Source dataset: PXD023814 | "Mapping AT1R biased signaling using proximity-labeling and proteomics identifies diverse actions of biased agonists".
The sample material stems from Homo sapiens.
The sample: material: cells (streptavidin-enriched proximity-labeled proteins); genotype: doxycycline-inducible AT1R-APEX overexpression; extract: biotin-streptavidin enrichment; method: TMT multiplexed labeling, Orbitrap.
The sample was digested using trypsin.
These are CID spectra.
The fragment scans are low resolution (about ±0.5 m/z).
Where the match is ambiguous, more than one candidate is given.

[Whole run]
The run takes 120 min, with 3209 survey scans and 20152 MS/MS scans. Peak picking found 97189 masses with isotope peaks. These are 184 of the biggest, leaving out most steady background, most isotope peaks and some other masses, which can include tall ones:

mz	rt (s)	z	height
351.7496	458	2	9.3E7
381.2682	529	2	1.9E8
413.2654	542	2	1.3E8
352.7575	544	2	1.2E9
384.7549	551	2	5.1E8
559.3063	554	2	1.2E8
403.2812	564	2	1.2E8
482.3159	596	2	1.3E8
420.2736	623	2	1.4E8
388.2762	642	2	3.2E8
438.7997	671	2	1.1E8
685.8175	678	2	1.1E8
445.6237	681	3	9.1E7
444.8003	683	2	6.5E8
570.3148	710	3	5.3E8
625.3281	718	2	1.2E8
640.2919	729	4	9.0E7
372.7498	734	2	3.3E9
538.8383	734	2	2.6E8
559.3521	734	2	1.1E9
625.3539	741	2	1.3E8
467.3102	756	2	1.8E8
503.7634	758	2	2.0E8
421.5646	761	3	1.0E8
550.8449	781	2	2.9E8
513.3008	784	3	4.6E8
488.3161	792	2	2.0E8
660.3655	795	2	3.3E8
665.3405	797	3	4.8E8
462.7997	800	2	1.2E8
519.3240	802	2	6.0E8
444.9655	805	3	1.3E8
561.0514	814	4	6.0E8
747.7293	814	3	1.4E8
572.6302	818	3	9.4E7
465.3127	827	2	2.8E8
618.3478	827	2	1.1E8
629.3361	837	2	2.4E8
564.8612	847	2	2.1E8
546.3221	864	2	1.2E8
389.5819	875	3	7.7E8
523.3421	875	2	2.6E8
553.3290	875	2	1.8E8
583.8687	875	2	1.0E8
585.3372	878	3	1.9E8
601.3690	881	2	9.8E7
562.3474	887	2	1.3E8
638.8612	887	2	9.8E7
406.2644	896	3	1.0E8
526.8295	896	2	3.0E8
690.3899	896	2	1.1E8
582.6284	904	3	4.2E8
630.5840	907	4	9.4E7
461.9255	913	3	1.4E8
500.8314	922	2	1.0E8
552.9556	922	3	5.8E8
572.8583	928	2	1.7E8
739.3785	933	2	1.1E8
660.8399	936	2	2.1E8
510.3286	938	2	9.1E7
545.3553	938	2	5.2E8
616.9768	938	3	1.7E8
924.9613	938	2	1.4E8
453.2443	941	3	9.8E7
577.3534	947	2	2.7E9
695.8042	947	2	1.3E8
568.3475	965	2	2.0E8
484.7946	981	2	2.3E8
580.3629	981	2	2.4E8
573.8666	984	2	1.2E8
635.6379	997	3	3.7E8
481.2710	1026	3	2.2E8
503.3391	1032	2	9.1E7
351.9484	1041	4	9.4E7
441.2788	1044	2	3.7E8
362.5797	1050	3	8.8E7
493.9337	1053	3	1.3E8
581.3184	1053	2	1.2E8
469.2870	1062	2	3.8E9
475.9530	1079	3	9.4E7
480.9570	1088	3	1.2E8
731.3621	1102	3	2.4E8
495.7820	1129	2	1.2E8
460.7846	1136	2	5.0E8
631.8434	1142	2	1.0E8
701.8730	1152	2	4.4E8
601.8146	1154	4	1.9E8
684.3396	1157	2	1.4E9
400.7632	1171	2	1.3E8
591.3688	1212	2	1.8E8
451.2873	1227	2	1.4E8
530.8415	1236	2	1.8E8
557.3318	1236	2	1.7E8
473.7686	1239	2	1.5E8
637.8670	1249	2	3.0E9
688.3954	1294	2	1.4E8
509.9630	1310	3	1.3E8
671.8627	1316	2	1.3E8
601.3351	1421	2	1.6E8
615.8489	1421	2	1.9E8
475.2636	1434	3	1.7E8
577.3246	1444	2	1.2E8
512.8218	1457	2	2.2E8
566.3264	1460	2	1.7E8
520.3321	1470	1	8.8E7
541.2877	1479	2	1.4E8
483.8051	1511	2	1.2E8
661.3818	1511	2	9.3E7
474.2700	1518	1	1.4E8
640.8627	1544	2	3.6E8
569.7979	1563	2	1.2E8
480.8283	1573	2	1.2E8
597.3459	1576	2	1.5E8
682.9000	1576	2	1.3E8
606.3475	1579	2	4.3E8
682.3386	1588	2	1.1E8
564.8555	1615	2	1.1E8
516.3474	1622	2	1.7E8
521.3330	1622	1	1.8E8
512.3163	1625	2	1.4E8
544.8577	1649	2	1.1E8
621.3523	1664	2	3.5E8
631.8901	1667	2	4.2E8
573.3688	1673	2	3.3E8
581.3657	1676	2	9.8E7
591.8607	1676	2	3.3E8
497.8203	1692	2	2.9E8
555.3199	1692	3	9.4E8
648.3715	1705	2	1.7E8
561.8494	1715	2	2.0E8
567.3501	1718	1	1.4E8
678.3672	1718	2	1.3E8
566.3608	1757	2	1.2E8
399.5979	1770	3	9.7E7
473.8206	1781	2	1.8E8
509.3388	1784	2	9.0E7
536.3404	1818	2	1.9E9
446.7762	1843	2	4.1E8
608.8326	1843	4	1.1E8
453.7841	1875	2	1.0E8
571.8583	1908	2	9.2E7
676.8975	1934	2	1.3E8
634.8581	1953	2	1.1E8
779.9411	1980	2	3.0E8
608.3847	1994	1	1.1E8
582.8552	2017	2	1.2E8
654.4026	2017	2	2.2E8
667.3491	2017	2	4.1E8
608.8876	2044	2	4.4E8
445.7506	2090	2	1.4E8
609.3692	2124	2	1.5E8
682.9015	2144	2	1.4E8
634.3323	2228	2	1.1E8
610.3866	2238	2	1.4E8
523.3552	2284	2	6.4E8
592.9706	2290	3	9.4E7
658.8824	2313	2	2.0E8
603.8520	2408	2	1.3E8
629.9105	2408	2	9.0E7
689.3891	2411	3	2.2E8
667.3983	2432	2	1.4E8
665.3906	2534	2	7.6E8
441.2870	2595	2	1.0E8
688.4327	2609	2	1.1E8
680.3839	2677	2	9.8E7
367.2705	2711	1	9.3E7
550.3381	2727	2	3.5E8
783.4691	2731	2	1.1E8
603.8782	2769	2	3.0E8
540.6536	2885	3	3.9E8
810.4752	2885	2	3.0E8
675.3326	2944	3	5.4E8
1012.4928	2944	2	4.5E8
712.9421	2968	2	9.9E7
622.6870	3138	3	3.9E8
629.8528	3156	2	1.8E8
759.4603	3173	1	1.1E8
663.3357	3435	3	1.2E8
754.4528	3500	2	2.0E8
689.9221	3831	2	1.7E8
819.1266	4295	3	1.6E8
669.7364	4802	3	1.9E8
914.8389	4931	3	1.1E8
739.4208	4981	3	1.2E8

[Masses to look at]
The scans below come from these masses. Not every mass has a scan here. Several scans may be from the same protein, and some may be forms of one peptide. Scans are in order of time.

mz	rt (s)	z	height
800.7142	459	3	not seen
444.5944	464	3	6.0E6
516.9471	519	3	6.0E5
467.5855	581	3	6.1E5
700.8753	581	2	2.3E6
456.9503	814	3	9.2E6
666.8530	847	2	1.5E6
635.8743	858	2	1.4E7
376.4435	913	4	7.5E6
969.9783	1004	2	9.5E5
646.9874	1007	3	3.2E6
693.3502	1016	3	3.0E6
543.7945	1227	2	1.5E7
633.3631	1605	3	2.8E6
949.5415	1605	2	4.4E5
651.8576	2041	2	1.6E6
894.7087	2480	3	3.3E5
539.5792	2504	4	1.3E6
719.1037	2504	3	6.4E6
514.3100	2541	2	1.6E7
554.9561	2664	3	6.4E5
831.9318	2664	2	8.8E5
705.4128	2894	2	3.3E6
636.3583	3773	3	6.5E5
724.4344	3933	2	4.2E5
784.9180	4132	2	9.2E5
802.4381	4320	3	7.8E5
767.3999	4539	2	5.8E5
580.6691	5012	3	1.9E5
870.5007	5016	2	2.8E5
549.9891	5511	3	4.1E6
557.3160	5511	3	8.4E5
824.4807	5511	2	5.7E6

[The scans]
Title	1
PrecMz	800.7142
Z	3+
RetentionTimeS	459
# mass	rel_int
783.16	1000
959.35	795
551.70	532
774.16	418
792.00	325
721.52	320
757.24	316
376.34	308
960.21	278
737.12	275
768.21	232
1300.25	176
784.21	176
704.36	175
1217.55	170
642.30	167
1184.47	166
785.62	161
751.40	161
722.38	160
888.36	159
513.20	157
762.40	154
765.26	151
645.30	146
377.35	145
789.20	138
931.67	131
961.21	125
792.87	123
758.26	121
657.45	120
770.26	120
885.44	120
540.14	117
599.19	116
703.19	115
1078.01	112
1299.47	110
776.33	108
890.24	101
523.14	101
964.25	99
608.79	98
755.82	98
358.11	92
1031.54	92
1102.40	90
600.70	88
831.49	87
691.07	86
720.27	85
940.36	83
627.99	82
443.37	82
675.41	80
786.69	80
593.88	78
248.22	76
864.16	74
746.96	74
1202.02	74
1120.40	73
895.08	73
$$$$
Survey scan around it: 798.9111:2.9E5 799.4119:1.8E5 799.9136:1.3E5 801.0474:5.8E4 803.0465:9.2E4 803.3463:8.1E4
Rank 1: (+229.16)-SEAGAEGGAPQNGC(+57.02)QDEHK(+229.16)
Confidence in the match: 99%
From: Adenylate cyclase type 9 (ADCY9, O60503)
Interpreted peaks:
y1: 376.34
y2: 513.20
y3: 642.30
y4: 757.24
y5: 885.44
y7: 1102.40
y7(2+): 551.70
y8(2+): 608.79
y10(2+): 721.52
b5: 645.30
b6: 774.16
b8: 888.36
b9: 959.35
b11: 1184.47
b9 iso1: 960.21

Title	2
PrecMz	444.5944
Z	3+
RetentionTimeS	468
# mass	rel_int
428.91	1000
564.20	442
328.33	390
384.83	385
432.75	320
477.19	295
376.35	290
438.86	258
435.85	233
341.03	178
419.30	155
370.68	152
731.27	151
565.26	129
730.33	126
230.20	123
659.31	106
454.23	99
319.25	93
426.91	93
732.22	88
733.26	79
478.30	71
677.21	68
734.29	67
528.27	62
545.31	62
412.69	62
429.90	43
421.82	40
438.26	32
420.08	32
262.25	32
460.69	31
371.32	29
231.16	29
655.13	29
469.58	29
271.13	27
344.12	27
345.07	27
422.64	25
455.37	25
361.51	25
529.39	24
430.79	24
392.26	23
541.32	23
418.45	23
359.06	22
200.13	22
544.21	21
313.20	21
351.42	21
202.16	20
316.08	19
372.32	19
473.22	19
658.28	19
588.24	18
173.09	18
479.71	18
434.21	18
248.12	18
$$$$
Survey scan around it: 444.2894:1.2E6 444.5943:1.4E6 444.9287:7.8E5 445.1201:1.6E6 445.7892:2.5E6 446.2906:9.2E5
Rank 1: (+229.16)-SHSNLSTK(+229.16)
Confidence in the match: 98%
From: Type-1 angiotensin II receptor (AGTR1, P30556)
Interpreted peaks:
y2: 477.19
y3: 564.20
y4: 677.21
b2: 454.23
b3: 541.32
b4: 655.13
b4(2+): 328.33
b5(2+): 384.83
y4-H2O: 659.31
b4-H2O(2+): 319.25
b6-H2O(2+): 419.30
y1 or b5-NH3(2+): 376.35
parent-H2O(3+): 438.86
b2 iso1: 455.37
y2 iso1: 478.30
y3 iso1: 565.26

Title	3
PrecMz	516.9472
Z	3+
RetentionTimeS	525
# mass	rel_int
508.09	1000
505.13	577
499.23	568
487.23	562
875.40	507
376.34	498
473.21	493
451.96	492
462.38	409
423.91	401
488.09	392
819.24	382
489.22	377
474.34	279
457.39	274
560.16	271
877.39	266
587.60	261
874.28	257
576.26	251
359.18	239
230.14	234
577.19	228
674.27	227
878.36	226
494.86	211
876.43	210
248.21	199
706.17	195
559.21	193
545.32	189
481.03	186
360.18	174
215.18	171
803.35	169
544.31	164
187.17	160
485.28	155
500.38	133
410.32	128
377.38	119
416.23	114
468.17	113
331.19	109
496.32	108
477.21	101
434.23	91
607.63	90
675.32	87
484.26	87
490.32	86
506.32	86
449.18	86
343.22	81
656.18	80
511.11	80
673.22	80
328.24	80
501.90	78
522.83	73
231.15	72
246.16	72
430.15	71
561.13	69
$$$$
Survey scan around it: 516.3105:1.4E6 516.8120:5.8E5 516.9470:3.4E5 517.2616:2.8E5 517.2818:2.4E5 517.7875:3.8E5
Rank 1: (+229.16)-EQESQAAAEK(+229.16)
Confidence in the match: 99%
From: Myomegalin (PDE4DIP, Q5VU43)
Interpreted peaks:
y1: 376.34
y2: 505.13
y3: 576.26
y6(2+): 423.91
b1: 359.18
b5(2+): 416.23
b6(2+): 451.96
a1: 331.19
b2 or b7(2+): 487.23
parent-H2O(3+): 511.11
y1 iso1: 377.38
y2 iso1: 506.32

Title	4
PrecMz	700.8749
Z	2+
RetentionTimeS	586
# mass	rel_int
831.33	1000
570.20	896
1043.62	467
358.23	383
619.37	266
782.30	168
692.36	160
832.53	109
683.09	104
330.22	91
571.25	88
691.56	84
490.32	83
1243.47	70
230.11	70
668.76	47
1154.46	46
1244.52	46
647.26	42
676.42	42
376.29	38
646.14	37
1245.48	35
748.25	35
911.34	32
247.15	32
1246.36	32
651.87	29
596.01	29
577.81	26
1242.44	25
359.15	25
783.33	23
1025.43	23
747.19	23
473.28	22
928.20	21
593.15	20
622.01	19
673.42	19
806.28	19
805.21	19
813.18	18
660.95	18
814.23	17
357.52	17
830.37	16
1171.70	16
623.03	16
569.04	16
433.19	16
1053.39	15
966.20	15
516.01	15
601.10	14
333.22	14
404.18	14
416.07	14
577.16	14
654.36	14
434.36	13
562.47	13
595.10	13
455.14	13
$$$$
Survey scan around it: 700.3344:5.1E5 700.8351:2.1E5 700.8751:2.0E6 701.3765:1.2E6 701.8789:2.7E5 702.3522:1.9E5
Rank 1: (+229.16)-QPDPDENK(+229.16)
Confidence in the match: 99%
From: Calpastatin (CAST, P20810)
Interpreted peaks:
y1: 376.29
y2: 490.32
y3: 619.37
y5: 831.33
y7: 1043.62
b1: 358.23
b3: 570.20
b5: 782.30
b6: 911.34
y2-NH3: 473.28
a1: 330.22
parent-H2O(2+): 691.56
b3 iso1: 571.25
b5 iso1: 783.33

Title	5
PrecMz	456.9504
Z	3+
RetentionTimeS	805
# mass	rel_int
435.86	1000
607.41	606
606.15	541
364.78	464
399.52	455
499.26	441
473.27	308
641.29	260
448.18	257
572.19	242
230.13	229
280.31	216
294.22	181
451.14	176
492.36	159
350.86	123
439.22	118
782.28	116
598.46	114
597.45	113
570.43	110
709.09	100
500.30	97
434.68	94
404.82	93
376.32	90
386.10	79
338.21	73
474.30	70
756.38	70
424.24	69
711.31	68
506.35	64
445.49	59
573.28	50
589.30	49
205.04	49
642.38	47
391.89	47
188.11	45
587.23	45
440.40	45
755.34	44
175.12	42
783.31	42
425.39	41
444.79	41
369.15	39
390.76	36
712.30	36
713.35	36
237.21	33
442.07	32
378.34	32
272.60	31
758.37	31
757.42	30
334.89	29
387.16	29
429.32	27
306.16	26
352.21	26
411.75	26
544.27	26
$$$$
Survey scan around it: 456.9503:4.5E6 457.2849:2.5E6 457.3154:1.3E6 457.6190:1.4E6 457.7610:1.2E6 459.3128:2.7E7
Rank 1: (+229.16)-K(+229.16)PADIPNR
Confidence in the match: 90%
From: E3 ubiquitin-protein ligase NEDD4-like (NEDD4L, Q96PU5)
Interpreted peaks:
y1: 175.12
y3: 386.10
y4: 499.26
y7: 782.28
y7(2+): 391.89
b1(2+): 294.22
b4(2+): 435.86
b5(2+): 492.36
parent-H2O(3+): 451.14
y3 iso1: 387.16
y4 iso1: 500.30
y7 iso1: 783.31

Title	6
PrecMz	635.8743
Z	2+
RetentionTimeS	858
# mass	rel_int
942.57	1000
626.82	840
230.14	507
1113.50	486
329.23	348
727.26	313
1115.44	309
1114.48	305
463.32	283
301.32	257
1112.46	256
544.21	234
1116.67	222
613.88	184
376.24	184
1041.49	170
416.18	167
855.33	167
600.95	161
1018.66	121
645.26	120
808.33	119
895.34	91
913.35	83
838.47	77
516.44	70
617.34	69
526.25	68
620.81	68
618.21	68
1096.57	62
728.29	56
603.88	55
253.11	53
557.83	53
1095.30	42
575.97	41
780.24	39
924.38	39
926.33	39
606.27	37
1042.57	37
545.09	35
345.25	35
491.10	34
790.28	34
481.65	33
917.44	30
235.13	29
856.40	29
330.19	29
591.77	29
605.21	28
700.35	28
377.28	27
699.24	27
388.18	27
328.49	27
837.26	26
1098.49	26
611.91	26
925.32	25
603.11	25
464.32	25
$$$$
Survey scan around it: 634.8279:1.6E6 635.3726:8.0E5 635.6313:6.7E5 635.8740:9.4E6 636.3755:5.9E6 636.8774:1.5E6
Rank 1: (+229.16)-VSQTYSK(+229.16)
Confidence in the match: 99%
From: Adenylate cyclase type 9 (ADCY9, O60503)
Interpreted peaks:
y1: 376.24
y2: 463.32
y4: 727.26
y5: 855.33
y6: 942.57
b1: 329.23
b2: 416.18
b3: 544.21
b4: 645.26
b5: 808.33
b6: 895.34
y6-H2O: 924.38
b3-H2O: 526.25
b5-H2O: 790.28
a1: 301.32
a2: 388.18
a4: 617.34
parent-H2O(2+): 626.82
y1 iso1: 377.28
y2 iso1: 464.32
b3 iso1: 545.09
y4 iso1: 728.29
y5 iso1: 856.40

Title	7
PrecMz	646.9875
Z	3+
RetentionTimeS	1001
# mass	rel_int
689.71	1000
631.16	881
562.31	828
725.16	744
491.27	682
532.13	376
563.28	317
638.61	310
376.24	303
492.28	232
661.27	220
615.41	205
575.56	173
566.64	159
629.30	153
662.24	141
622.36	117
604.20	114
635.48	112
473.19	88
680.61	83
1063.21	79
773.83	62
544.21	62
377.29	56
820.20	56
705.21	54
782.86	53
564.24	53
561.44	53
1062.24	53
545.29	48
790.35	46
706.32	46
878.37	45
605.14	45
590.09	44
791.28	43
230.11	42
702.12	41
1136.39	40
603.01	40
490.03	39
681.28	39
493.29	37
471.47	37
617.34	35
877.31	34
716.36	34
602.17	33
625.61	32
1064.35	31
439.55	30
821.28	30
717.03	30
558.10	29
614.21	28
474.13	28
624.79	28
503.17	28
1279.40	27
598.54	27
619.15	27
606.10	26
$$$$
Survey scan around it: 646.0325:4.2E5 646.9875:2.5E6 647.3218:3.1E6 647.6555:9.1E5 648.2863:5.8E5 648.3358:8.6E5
Rank 1: (+229.16)-C(+57.02)DVTDNQSEVADK(+229.16)
Confidence in the match: 99%
From: Nuclear pore complex protein Nup93 (NUP93, Q8N1F7)
Interpreted peaks:
y1: 376.24
y2: 491.27
y3: 562.31
y4: 661.27
y5: 790.35
y7(2+): 503.17
b3: 604.20
b4: 705.21
b5: 820.20
b7(2+): 532.13
b8(2+): 575.56
b10(2+): 689.71
b11(2+): 725.16
y2-H2O: 473.19
y3-H2O: 544.21
b10-H2O(2+): 680.61
b8-H2O(2+) or b8-NH3(2+): 566.64
y1 iso1: 377.29
y2-H2O iso1: 474.13
y2 iso1: 492.28
y3 iso1: 563.28
b3 iso1: 605.14
b5 iso1: 821.28

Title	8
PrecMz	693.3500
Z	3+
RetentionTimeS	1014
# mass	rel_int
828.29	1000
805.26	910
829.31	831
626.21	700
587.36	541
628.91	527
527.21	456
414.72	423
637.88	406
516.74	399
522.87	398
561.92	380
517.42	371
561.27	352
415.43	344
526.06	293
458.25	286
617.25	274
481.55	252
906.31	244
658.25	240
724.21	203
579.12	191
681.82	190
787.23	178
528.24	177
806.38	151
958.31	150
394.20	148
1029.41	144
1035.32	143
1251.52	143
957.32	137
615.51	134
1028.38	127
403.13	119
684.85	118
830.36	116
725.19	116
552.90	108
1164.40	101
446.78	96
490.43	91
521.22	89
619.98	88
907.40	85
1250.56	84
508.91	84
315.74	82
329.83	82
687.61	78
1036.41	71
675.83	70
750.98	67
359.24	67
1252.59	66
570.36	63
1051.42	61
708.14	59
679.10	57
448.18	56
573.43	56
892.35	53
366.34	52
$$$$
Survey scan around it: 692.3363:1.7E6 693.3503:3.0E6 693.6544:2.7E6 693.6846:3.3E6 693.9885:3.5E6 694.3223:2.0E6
Rank 1: (+229.16)-EPAPPNGSAAEPPTEAASR
Confidence in the match: 90%
From: Paralemmin-1 (PALM, O75781)
Interpreted peaks:
y7(2+): 366.34
y8: 828.29
y8(2+): 414.72
y9: 957.32
y10: 1028.38
b1: 359.24
b3: 527.21
b7: 892.35
b8(2+): 490.43
b9(2+): 526.06
b10(2+): 561.27
b11: 1250.56
b11(2+): 626.21
b9-H2O(2+): 516.74
y6-NH3 or b11-H2O(2+): 617.25
parent-H2O(3+): 687.61
b3 iso1: 528.24

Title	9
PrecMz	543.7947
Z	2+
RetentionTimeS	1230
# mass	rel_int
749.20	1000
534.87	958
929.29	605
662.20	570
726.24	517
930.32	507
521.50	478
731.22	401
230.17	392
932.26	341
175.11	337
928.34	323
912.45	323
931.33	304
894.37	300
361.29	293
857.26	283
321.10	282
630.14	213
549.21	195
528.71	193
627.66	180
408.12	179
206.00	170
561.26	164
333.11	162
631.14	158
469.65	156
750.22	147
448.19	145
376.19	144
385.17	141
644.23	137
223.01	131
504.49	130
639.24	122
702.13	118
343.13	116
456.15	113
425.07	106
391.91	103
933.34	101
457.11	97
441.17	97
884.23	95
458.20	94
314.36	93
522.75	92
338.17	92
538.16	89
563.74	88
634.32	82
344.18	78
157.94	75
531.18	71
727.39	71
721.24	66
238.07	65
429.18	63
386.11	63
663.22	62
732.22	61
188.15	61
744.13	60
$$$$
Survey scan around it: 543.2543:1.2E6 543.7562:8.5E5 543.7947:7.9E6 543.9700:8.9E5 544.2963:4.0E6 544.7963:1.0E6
Rank 1: (+229.16)-MSTLSYR
Confidence in the match: 99%
From: Type-1 angiotensin II receptor (AGTR1, P30556)
Interpreted peaks:
y1: 175.11
y2: 338.17
y3: 425.07
y4: 538.16
y5: 639.24
y6: 726.24
b1: 361.29
b2: 448.19
b3: 549.21
b4: 662.20
b5: 749.20
b6: 912.45
y1-NH3: 157.94
y2-NH3: 321.10
y3-NH3: 408.12
b3-H2O: 531.18
b4-H2O: 644.23
b6-H2O: 894.37
a1: 333.11
a5: 721.24
parent-H2O(2+): 534.87
b4 iso1: 663.22
y6 iso1: 727.39
b5 iso1: 750.22

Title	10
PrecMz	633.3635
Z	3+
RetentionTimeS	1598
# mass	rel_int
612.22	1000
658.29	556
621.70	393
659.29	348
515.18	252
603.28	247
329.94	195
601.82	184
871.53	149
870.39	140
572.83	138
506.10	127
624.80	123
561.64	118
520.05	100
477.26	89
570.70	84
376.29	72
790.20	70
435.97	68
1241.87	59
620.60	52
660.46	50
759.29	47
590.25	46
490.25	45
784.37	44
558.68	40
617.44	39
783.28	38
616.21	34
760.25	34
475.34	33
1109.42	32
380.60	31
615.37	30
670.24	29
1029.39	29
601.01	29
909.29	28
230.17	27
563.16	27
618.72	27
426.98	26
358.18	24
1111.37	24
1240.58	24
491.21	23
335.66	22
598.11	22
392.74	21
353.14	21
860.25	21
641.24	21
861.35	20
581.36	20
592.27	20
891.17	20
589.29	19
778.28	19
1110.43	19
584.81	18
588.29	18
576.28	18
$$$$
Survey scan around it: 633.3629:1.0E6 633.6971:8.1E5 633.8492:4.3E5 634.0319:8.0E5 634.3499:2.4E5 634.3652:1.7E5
Rank 1: (+229.16)-NTPQLSPATTPANK(+229.16)
Confidence in the match: 99%
From: GTPase-activating protein and VPS9 domain-containing protein 1 (GAPVD1, Q14C86)
Interpreted peaks:
y1: 376.29
y2: 490.25
y4: 658.29
y4(2+): 329.94
y5: 759.29
y8(2+): 515.18
b4: 670.24
b5: 783.28
b6: 870.39
b8(2+): 520.05
b9(2+): 570.70
b10: 1240.58
y1-H2O: 358.18
b10-H2O(2+): 612.22
y8-H2O(2+) or y8-NH3(2+): 506.10

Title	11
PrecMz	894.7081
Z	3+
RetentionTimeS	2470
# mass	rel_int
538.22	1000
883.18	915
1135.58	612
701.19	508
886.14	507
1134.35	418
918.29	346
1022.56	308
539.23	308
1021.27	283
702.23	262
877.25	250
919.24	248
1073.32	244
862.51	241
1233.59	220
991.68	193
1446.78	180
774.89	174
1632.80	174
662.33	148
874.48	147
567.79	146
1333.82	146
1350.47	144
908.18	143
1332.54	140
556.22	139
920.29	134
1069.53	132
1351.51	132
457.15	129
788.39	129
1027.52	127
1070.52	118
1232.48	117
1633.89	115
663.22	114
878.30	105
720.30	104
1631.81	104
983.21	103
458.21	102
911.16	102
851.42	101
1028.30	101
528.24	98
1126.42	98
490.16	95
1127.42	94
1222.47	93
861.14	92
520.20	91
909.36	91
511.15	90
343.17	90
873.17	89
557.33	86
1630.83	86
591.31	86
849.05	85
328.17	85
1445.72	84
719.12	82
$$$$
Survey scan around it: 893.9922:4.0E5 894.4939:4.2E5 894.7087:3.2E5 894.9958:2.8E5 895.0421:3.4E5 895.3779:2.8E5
Rank 1: (+229.16)-C(+57.02)EDC(+57.02)GGLLSEGDNQGC(+57.02)YPLDGH
Confidence in the match: 90%
From: Lipoma-preferred partner (LPP, Q93052)
Interpreted peaks:
y5: 538.22
y6: 701.19
y7: 861.14
y8: 918.29
y14(2+): 774.89
b6: 908.18
b7: 1021.27
b8: 1134.35
b10: 1350.47
b14(2+): 883.18
b15(2+): 911.16
y5-H2O: 520.20
b17(2+) or y20-H2O(2+): 1073.32
y12 or b10-H2O: 1332.54
y5 iso1: 539.23
y6 iso1: 702.23
b6 iso1: 909.36
y8 iso1: 919.24
b10 iso1: 1351.51

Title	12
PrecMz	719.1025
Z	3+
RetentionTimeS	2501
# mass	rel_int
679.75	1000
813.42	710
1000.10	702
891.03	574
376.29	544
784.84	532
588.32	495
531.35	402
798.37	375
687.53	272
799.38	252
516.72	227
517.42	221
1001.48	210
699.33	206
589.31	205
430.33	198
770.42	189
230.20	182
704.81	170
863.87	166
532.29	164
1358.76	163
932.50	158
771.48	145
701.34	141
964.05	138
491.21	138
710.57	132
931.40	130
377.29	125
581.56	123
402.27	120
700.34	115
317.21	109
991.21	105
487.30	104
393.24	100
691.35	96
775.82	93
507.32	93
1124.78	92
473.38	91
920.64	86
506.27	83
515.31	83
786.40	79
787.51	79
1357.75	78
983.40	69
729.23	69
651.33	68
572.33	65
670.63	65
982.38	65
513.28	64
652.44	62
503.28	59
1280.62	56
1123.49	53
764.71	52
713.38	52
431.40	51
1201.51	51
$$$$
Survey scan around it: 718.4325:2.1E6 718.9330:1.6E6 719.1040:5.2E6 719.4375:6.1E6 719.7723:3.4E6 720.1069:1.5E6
Rank 1: (+229.16)-SLTPAVPVESK(+229.16)PDK(+229.16)
Confidence in the match: 99%
From: Calpastatin (CAST, P20810)
Interpreted peaks:
y1: 376.29
y2: 491.21
y3: 588.32
y5(2+): 516.72
y6(2+): 581.56
y8: 1357.75
y8(2+): 679.75
y9(2+): 729.23
y10(2+): 764.71
y11(2+): 813.42
y12(2+): 863.87
b1: 317.21
b2: 430.33
b3: 531.35
b5: 699.33
b6: 798.37
b11(2+): 784.84
y8-H2O(2+): 670.63
b3-H2O: 513.28
a2: 402.27
a3: 503.28
y4(2+) or y2-H2O: 473.38
parent-H2O(3+): 713.38
y1 iso1: 377.29
b2 iso1: 431.40
b3 iso1: 532.29
y3 iso1: 589.31
b5 iso1: 700.34

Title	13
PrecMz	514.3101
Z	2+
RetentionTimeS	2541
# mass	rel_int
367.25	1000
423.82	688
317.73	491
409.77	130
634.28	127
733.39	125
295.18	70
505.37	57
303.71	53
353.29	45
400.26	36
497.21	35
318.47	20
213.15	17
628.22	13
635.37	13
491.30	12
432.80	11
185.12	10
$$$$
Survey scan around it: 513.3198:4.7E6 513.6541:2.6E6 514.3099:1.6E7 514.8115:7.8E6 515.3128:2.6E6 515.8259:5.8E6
Rank 1: (+229.16)-GLPHVIY
Confidence in the match: 99%
From: Mothers against decapentaplegic homolog 5 (SMAD5, Q99717) (or a close relative)
Interpreted peaks:
y2: 295.18
b2: 400.26
b3: 497.21
b4: 634.28
b4(2+): 317.73
b5: 733.39
b5(2+): 367.25
b6(2+): 423.82
parent-H2O(2+): 505.37
b4 iso1: 635.37

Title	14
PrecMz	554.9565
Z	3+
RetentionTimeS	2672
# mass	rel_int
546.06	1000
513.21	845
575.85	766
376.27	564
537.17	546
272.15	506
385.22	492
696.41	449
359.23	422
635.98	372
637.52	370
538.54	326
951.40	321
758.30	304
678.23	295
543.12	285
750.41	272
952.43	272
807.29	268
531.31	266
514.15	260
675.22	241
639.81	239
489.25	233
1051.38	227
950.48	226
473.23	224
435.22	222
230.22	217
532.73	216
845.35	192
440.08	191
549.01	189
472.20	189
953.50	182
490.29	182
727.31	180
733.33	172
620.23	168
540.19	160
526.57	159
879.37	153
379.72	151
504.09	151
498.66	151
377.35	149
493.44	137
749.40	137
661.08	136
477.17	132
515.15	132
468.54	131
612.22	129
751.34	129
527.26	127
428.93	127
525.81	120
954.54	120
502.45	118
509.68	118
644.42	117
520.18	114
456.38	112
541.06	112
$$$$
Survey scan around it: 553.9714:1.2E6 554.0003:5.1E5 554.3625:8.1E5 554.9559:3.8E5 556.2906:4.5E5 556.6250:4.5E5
Rank 1: (+229.16)-ETAFEEDVQLPR
Confidence in the match: 99%
From: G-protein coupled receptor family C group 5 member B (GPRC5B, Q9NZH0)
Interpreted peaks:
y2: 272.15
y3: 385.22
y4: 513.21
y5: 612.22
y6: 727.31
y7(2+): 428.93
y8(2+): 493.44
b1: 359.23
b3: 531.31
b4: 678.23
b5: 807.29
b7: 1051.38
b8(2+): 575.85
b9(2+): 639.81
b10(2+): 696.41
parent-H2O(3+): 549.01
y4 iso1: 514.15

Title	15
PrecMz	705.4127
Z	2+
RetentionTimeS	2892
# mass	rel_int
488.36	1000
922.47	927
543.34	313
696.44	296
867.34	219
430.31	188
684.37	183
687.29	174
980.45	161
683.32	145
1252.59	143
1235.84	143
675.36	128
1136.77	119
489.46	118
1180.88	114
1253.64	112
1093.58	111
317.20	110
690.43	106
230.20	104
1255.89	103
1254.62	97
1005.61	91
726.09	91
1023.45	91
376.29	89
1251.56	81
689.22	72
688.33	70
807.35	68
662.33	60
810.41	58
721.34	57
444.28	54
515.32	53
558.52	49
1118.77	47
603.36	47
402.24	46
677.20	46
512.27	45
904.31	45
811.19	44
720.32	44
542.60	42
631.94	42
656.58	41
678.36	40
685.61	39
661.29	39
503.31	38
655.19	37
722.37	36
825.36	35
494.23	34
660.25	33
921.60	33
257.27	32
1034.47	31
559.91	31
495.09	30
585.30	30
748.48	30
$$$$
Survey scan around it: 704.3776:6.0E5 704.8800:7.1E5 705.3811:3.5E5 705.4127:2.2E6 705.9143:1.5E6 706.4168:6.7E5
Rank 1: (+229.16)-SLIYTDTLVR
Confidence in the match: 99%
From: Isoform 2 of NHS-like protein 1 (NHSL1, Q5SYE7-2)
Interpreted peaks:
y4: 488.36
y5: 603.36
y7: 867.34
y8: 980.45
y9: 1093.58
b1: 317.20
b2: 430.31
b3: 543.34
b5: 807.35
b6: 922.47
b7: 1023.45
b8: 1136.77
b9: 1235.84
y5-H2O: 585.30
y6-NH3: 687.29
b7-H2O: 1005.61
a2: 402.24
a3: 515.32
parent-H2O(2+): 696.44
y4 iso1: 489.46

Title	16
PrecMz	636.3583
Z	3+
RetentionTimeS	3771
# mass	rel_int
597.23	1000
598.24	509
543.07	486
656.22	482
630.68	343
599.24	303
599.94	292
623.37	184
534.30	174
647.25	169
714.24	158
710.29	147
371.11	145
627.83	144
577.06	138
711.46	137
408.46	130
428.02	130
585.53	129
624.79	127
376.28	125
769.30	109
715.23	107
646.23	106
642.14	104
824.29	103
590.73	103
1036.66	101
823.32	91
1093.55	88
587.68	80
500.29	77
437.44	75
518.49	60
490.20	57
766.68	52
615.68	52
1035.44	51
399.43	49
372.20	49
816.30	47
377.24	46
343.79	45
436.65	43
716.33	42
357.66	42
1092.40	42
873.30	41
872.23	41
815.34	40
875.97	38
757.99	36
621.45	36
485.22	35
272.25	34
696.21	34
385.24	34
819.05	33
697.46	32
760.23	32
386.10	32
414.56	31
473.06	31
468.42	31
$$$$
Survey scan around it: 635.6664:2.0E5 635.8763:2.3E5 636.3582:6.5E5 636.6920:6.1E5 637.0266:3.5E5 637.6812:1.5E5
Rank 1: (+229.16)-FLSHTGPDLIPEVPR
Confidence in the match: 99%
From: G protein-coupled receptor kinase 6 (GRK6, P43250)
Interpreted peaks:
y3: 371.11
y4: 500.29
y5: 597.23
y6: 710.29
y7: 823.32
y9: 1035.44
y10: 1092.40
b2: 490.20
b4: 714.24
b4(2+): 357.66
b5: 815.34
b5(2+): 408.46
b6: 872.23
b6(2+): 436.65
b7(2+): 485.22
b8(2+): 543.07
b10(2+): 656.22
b12(2+): 769.30
y3 iso1: 372.20
y5 iso1: 598.24

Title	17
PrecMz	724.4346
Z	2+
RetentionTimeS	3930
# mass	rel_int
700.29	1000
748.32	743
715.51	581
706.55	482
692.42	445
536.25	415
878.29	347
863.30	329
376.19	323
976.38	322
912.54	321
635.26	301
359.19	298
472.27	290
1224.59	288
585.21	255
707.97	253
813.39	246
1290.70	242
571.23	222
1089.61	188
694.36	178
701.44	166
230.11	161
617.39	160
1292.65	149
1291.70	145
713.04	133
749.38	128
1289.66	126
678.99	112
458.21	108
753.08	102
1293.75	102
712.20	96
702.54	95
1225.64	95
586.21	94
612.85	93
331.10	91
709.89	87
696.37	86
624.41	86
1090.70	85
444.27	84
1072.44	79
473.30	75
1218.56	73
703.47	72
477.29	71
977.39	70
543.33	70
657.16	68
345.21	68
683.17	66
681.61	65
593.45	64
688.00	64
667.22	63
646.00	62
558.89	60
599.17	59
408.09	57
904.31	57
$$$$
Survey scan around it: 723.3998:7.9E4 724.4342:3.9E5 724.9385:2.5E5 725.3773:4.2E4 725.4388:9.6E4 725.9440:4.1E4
Rank 1: (+229.16)-EILDLVC(+57.02)K(+229.16)
Confidence in the match: 99%
From: Terminal uridylyltransferase 4 (TUT4, Q5TAX3)
Interpreted peaks:
y1: 376.19
y2: 536.25
y3: 635.26
y4: 748.32
y5: 863.30
y6: 976.38
y7: 1089.61
b1: 359.19
b2: 472.27
b3: 585.21
b4: 700.29
b5: 813.39
b6: 912.54
y3-H2O: 617.39
a1: 331.10
a2: 444.27
parent-H2O(2+): 715.51
b2 iso1: 473.30
b3 iso1: 586.21
b4 iso1: 701.44
y4 iso1: 749.38
y6 iso1: 977.39
y7 iso1: 1090.70

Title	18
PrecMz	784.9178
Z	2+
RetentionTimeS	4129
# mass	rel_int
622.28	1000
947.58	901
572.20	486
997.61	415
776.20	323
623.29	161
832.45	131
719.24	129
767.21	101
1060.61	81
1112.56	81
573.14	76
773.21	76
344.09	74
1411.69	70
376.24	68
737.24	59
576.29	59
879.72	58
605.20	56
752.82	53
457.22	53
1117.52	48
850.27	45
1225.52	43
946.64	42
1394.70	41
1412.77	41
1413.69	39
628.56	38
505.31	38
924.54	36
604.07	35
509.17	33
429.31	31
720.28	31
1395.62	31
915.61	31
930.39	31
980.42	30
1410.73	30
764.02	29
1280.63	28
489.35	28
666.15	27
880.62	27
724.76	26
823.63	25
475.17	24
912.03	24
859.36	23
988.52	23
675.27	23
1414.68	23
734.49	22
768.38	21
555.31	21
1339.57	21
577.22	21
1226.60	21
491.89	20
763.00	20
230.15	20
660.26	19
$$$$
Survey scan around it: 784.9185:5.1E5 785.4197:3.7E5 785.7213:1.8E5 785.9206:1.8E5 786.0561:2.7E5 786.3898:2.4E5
Rank 1: (+229.16)-NLDFLDLGYNR
Confidence in the match: 99%
From: Leucine-rich repeat transmembrane neuronal protein 4 (LRRTM4, Q86VH4)
Interpreted peaks:
y4: 509.17
y5: 622.28
y6: 737.24
y7: 850.27
y8: 997.61
y9: 1112.56
y10: 1225.52
b1: 344.09
b2: 457.22
b3: 572.20
b5: 832.45
b6: 947.58
b7: 1060.61
b8: 1117.52
b9: 1280.63
b10: 1394.70
y5-NH3: 605.20
y8-NH3: 980.42
b3-NH3: 555.31
b6-NH3: 930.39
a2: 429.31
b4 or y6-H2O: 719.24
parent-H2O(2+): 776.20
b3 iso1: 573.14
y5 iso1: 623.29
y10 iso1: 1226.60
b10 iso1: 1395.62

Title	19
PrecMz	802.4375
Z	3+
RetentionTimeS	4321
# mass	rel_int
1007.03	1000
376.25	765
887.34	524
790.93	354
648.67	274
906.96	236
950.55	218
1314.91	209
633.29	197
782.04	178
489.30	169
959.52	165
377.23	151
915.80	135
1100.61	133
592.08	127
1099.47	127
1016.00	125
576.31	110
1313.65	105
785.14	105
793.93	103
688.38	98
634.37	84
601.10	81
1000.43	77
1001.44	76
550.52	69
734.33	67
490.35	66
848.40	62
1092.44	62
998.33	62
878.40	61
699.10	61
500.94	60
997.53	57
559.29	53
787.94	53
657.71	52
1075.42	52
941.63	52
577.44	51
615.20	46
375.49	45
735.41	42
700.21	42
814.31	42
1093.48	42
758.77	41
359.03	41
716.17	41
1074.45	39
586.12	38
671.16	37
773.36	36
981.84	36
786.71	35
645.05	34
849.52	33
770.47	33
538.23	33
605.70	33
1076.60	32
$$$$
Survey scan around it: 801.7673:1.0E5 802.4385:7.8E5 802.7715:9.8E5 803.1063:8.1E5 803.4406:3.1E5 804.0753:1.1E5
Rank 1: (+229.16)-LTDPTGWVTIDENTGSIK(+229.16)
Confidence in the match: 99%
From: Desmocollin-2 (DSC2, Q02487)
Interpreted peaks:
y1: 376.25
y2: 489.30
y3: 576.31
y4: 633.29
y5: 734.33
y6: 848.40
y8: 1092.44
b6: 814.31
b7: 1000.43
b8: 1099.47
b9(2+): 601.10
b10: 1313.65
b14(2+): 887.34
b17(2+): 1016.00
y8-H2O: 1074.45
b12-H2O(2+): 770.47
y1 iso1: 377.23
y2 iso1: 490.35
y3 iso1: 577.44
y4 iso1: 634.37
y6 iso1: 849.52
y8 iso1: 1093.48

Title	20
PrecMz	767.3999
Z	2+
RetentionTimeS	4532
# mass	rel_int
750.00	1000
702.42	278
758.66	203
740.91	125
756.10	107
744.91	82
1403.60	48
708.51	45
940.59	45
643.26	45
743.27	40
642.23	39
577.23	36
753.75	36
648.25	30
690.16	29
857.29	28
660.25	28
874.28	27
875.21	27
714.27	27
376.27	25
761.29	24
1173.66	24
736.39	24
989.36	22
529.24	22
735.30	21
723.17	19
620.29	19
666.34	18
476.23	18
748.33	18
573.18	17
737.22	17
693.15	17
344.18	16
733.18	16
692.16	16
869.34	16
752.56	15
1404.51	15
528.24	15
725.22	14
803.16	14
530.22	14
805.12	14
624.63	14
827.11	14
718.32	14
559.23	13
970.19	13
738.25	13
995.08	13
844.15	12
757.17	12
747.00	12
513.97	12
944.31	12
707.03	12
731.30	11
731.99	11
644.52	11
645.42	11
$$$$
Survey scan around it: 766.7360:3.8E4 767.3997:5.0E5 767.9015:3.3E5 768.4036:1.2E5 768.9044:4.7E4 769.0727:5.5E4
Rank 1: unidentified

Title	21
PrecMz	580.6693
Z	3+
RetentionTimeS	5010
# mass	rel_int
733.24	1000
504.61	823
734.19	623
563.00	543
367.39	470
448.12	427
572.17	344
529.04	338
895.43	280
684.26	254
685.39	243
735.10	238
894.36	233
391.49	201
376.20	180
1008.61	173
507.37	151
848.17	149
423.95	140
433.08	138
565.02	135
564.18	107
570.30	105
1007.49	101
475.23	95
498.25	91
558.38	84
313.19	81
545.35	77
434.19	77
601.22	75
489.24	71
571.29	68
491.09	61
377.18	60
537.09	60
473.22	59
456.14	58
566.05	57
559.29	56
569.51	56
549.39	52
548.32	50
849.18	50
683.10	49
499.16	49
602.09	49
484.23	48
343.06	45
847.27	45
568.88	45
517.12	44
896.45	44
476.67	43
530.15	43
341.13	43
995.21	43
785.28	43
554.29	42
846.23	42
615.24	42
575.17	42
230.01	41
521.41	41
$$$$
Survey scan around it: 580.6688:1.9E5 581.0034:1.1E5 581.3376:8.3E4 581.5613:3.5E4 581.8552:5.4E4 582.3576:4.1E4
Rank 1: (+229.16)-VLEIPLLPENSMR
Confidence in the match: 90%
From: Nuclear factor of activated T-cells, cytoplasmic 1 (NFATC1, O95644)
Interpreted peaks:
y6: 733.24
y6(2+): 367.39
y7: 846.23
y7(2+): 423.95
y9(2+): 529.04
b4: 684.26
b6: 894.36
b6(2+): 448.12
b7: 1007.49
b7(2+): 504.61
y6 iso1: 734.19

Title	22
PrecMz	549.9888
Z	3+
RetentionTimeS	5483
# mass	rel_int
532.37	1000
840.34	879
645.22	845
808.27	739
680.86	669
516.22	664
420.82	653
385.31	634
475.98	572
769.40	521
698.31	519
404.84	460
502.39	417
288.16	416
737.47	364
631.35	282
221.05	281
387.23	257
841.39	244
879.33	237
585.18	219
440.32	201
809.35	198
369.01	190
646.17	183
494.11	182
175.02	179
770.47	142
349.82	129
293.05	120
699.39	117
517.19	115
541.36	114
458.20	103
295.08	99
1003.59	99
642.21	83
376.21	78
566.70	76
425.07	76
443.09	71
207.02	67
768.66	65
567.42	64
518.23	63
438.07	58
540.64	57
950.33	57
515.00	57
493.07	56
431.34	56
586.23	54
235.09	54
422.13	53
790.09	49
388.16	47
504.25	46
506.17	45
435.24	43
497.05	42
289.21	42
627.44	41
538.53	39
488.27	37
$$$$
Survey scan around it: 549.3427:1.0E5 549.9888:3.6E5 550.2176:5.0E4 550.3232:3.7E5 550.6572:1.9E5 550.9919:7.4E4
Rank 1: (+229.16)-LELLAAYEEVIR
Confidence in the match: 99%
From: Drebrin (DBN1, Q16643)
Interpreted peaks:
y1: 175.02
y2: 288.16
y3: 387.23
y4: 516.22
y5: 645.22
y6: 808.27
y6(2+): 404.84
y7: 879.33
y7(2+): 440.32
y8: 950.33
y8(2+): 475.98
y9(2+): 532.37
b3: 585.18
b3(2+): 293.05
b4: 698.31
b4(2+): 349.82
b5: 769.40
b5(2+): 385.31
b6: 840.34
b6(2+): 420.82
b7: 1003.59
b7(2+): 502.39
b8(2+): 566.70
b9(2+): 631.35
b10(2+): 680.86
b11(2+): 737.47
y3 iso1: 388.16
y4 iso1: 517.19
b3 iso1: 586.23
y5 iso1: 646.17
b4 iso1: 699.39
b5 iso1: 770.47
y6 iso1: 809.35
b6 iso1: 841.39

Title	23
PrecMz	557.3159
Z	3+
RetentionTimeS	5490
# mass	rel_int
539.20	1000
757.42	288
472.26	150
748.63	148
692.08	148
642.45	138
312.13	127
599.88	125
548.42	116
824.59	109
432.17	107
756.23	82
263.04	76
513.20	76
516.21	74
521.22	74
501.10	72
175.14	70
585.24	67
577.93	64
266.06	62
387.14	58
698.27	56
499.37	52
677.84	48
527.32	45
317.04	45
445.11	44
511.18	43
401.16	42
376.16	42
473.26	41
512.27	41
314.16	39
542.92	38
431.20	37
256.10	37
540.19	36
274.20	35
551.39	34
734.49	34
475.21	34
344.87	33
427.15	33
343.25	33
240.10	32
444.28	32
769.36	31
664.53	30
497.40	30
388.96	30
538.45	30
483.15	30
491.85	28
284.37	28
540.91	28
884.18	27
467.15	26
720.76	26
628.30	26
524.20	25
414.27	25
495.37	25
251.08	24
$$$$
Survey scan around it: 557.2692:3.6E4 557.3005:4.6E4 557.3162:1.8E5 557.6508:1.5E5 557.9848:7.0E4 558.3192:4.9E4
Rank 1: (+229.16)-LELLAAYEEVIR with a sodium ion in place of a proton (+21.982 Da); the site is not settled
Confidence in the match: 40%
From: Drebrin (DBN1, Q16643), if the peptide is right
Interpreted peaks:
y1: 175.14
y3: 387.14
y4: 516.21
y10(2+): 599.88
b1: 343.25
b2: 472.26
b3: 585.24
b4: 698.27
b5: 769.36
b9(2+): 642.45
b10(2+): 692.08
b11(2+): 748.63
a2: 444.28
b2 iso1: 473.26

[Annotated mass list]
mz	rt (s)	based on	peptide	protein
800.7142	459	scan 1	(+229.16)-SEAGAEGGAPQNGC(+57.02)QDEHK(+229.16)	ADCY9
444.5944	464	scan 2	(+229.16)-SHSNLSTK(+229.16)	AGTR1
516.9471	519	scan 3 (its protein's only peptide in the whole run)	(+229.16)-EQESQAAAEK(+229.16)	PDE4DIP (rests on one peptide)
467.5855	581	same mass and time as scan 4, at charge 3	(+229.16)-QPDPDENK(+229.16)	CAST
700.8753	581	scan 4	(+229.16)-QPDPDENK(+229.16)	CAST
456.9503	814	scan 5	(+229.16)-K(+229.16)PADIPNR	NEDD4L
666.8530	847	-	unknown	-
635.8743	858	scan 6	(+229.16)-VSQTYSK(+229.16)	ADCY9
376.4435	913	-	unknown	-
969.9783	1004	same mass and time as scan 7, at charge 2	(+229.16)-C(+57.02)DVTDNQSEVADK(+229.16)	NUP93
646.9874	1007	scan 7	(+229.16)-C(+57.02)DVTDNQSEVADK(+229.16)	NUP93
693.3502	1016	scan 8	(+229.16)-EPAPPNGSAAEPPTEAASR	PALM
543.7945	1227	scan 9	(+229.16)-MSTLSYR	AGTR1
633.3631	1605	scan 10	(+229.16)-NTPQLSPATTPANK(+229.16)	GAPVD1
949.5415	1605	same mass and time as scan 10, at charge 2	(+229.16)-NTPQLSPATTPANK(+229.16)	GAPVD1
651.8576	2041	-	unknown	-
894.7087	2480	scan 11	(+229.16)-C(+57.02)EDC(+57.02)GGLLSEGDNQGC(+57.02)YPLDGH	LPP
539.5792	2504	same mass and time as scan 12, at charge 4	(+229.16)-SLTPAVPVESK(+229.16)PDK(+229.16)	CAST
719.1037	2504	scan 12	(+229.16)-SLTPAVPVESK(+229.16)PDK(+229.16)	CAST
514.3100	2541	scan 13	(+229.16)-GLPHVIY	SMAD5 (or a close relative)
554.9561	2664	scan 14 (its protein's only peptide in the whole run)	(+229.16)-ETAFEEDVQLPR	GPRC5B (rests on one peptide)
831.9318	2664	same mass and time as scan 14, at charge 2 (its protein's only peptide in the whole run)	(+229.16)-ETAFEEDVQLPR	GPRC5B (rests on one peptide)
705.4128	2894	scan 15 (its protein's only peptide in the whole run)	(+229.16)-SLIYTDTLVR	NHSL1 (rests on one peptide)
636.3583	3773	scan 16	(+229.16)-FLSHTGPDLIPEVPR	GRK6
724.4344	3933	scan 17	(+229.16)-EILDLVC(+57.02)K(+229.16)	TUT4
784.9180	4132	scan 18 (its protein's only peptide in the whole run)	(+229.16)-NLDFLDLGYNR	LRRTM4 (rests on one peptide)
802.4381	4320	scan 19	(+229.16)-LTDPTGWVTIDENTGSIK(+229.16)	DSC2
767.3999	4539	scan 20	unknown	-
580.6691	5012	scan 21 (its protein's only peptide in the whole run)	(+229.16)-VLEIPLLPENSMR	NFATC1 (rests on one peptide)
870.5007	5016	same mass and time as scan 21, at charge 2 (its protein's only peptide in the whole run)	(+229.16)-VLEIPLLPENSMR	NFATC1 (rests on one peptide)
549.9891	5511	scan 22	(+229.16)-LELLAAYEEVIR	DBN1
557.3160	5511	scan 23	(+229.16)-LELLAAYEEVIR + a sodium ion in place of a proton (+21.982 Da) (site open) (only a guess)	DBN1, if the peptide is right
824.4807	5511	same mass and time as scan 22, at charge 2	(+229.16)-LELLAAYEEVIR	DBN1

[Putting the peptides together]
- Scans 1 and 6: 2 peptides of Adenylate cyclase type 9 (ADCY9, O60503). These scans cover residues 641-659 and 1046-1052 of its 1353 residues.
- Scans 2 and 9: 2 peptides of Type-1 angiotensin II receptor (AGTR1, P30556). These scans cover residues 326-340 of its 359 residues.
- Scans 4 and 12: 2 peptides of Calpastatin (CAST, P20810). These scans cover residues 133-146 and 582-589 of its 708 residues.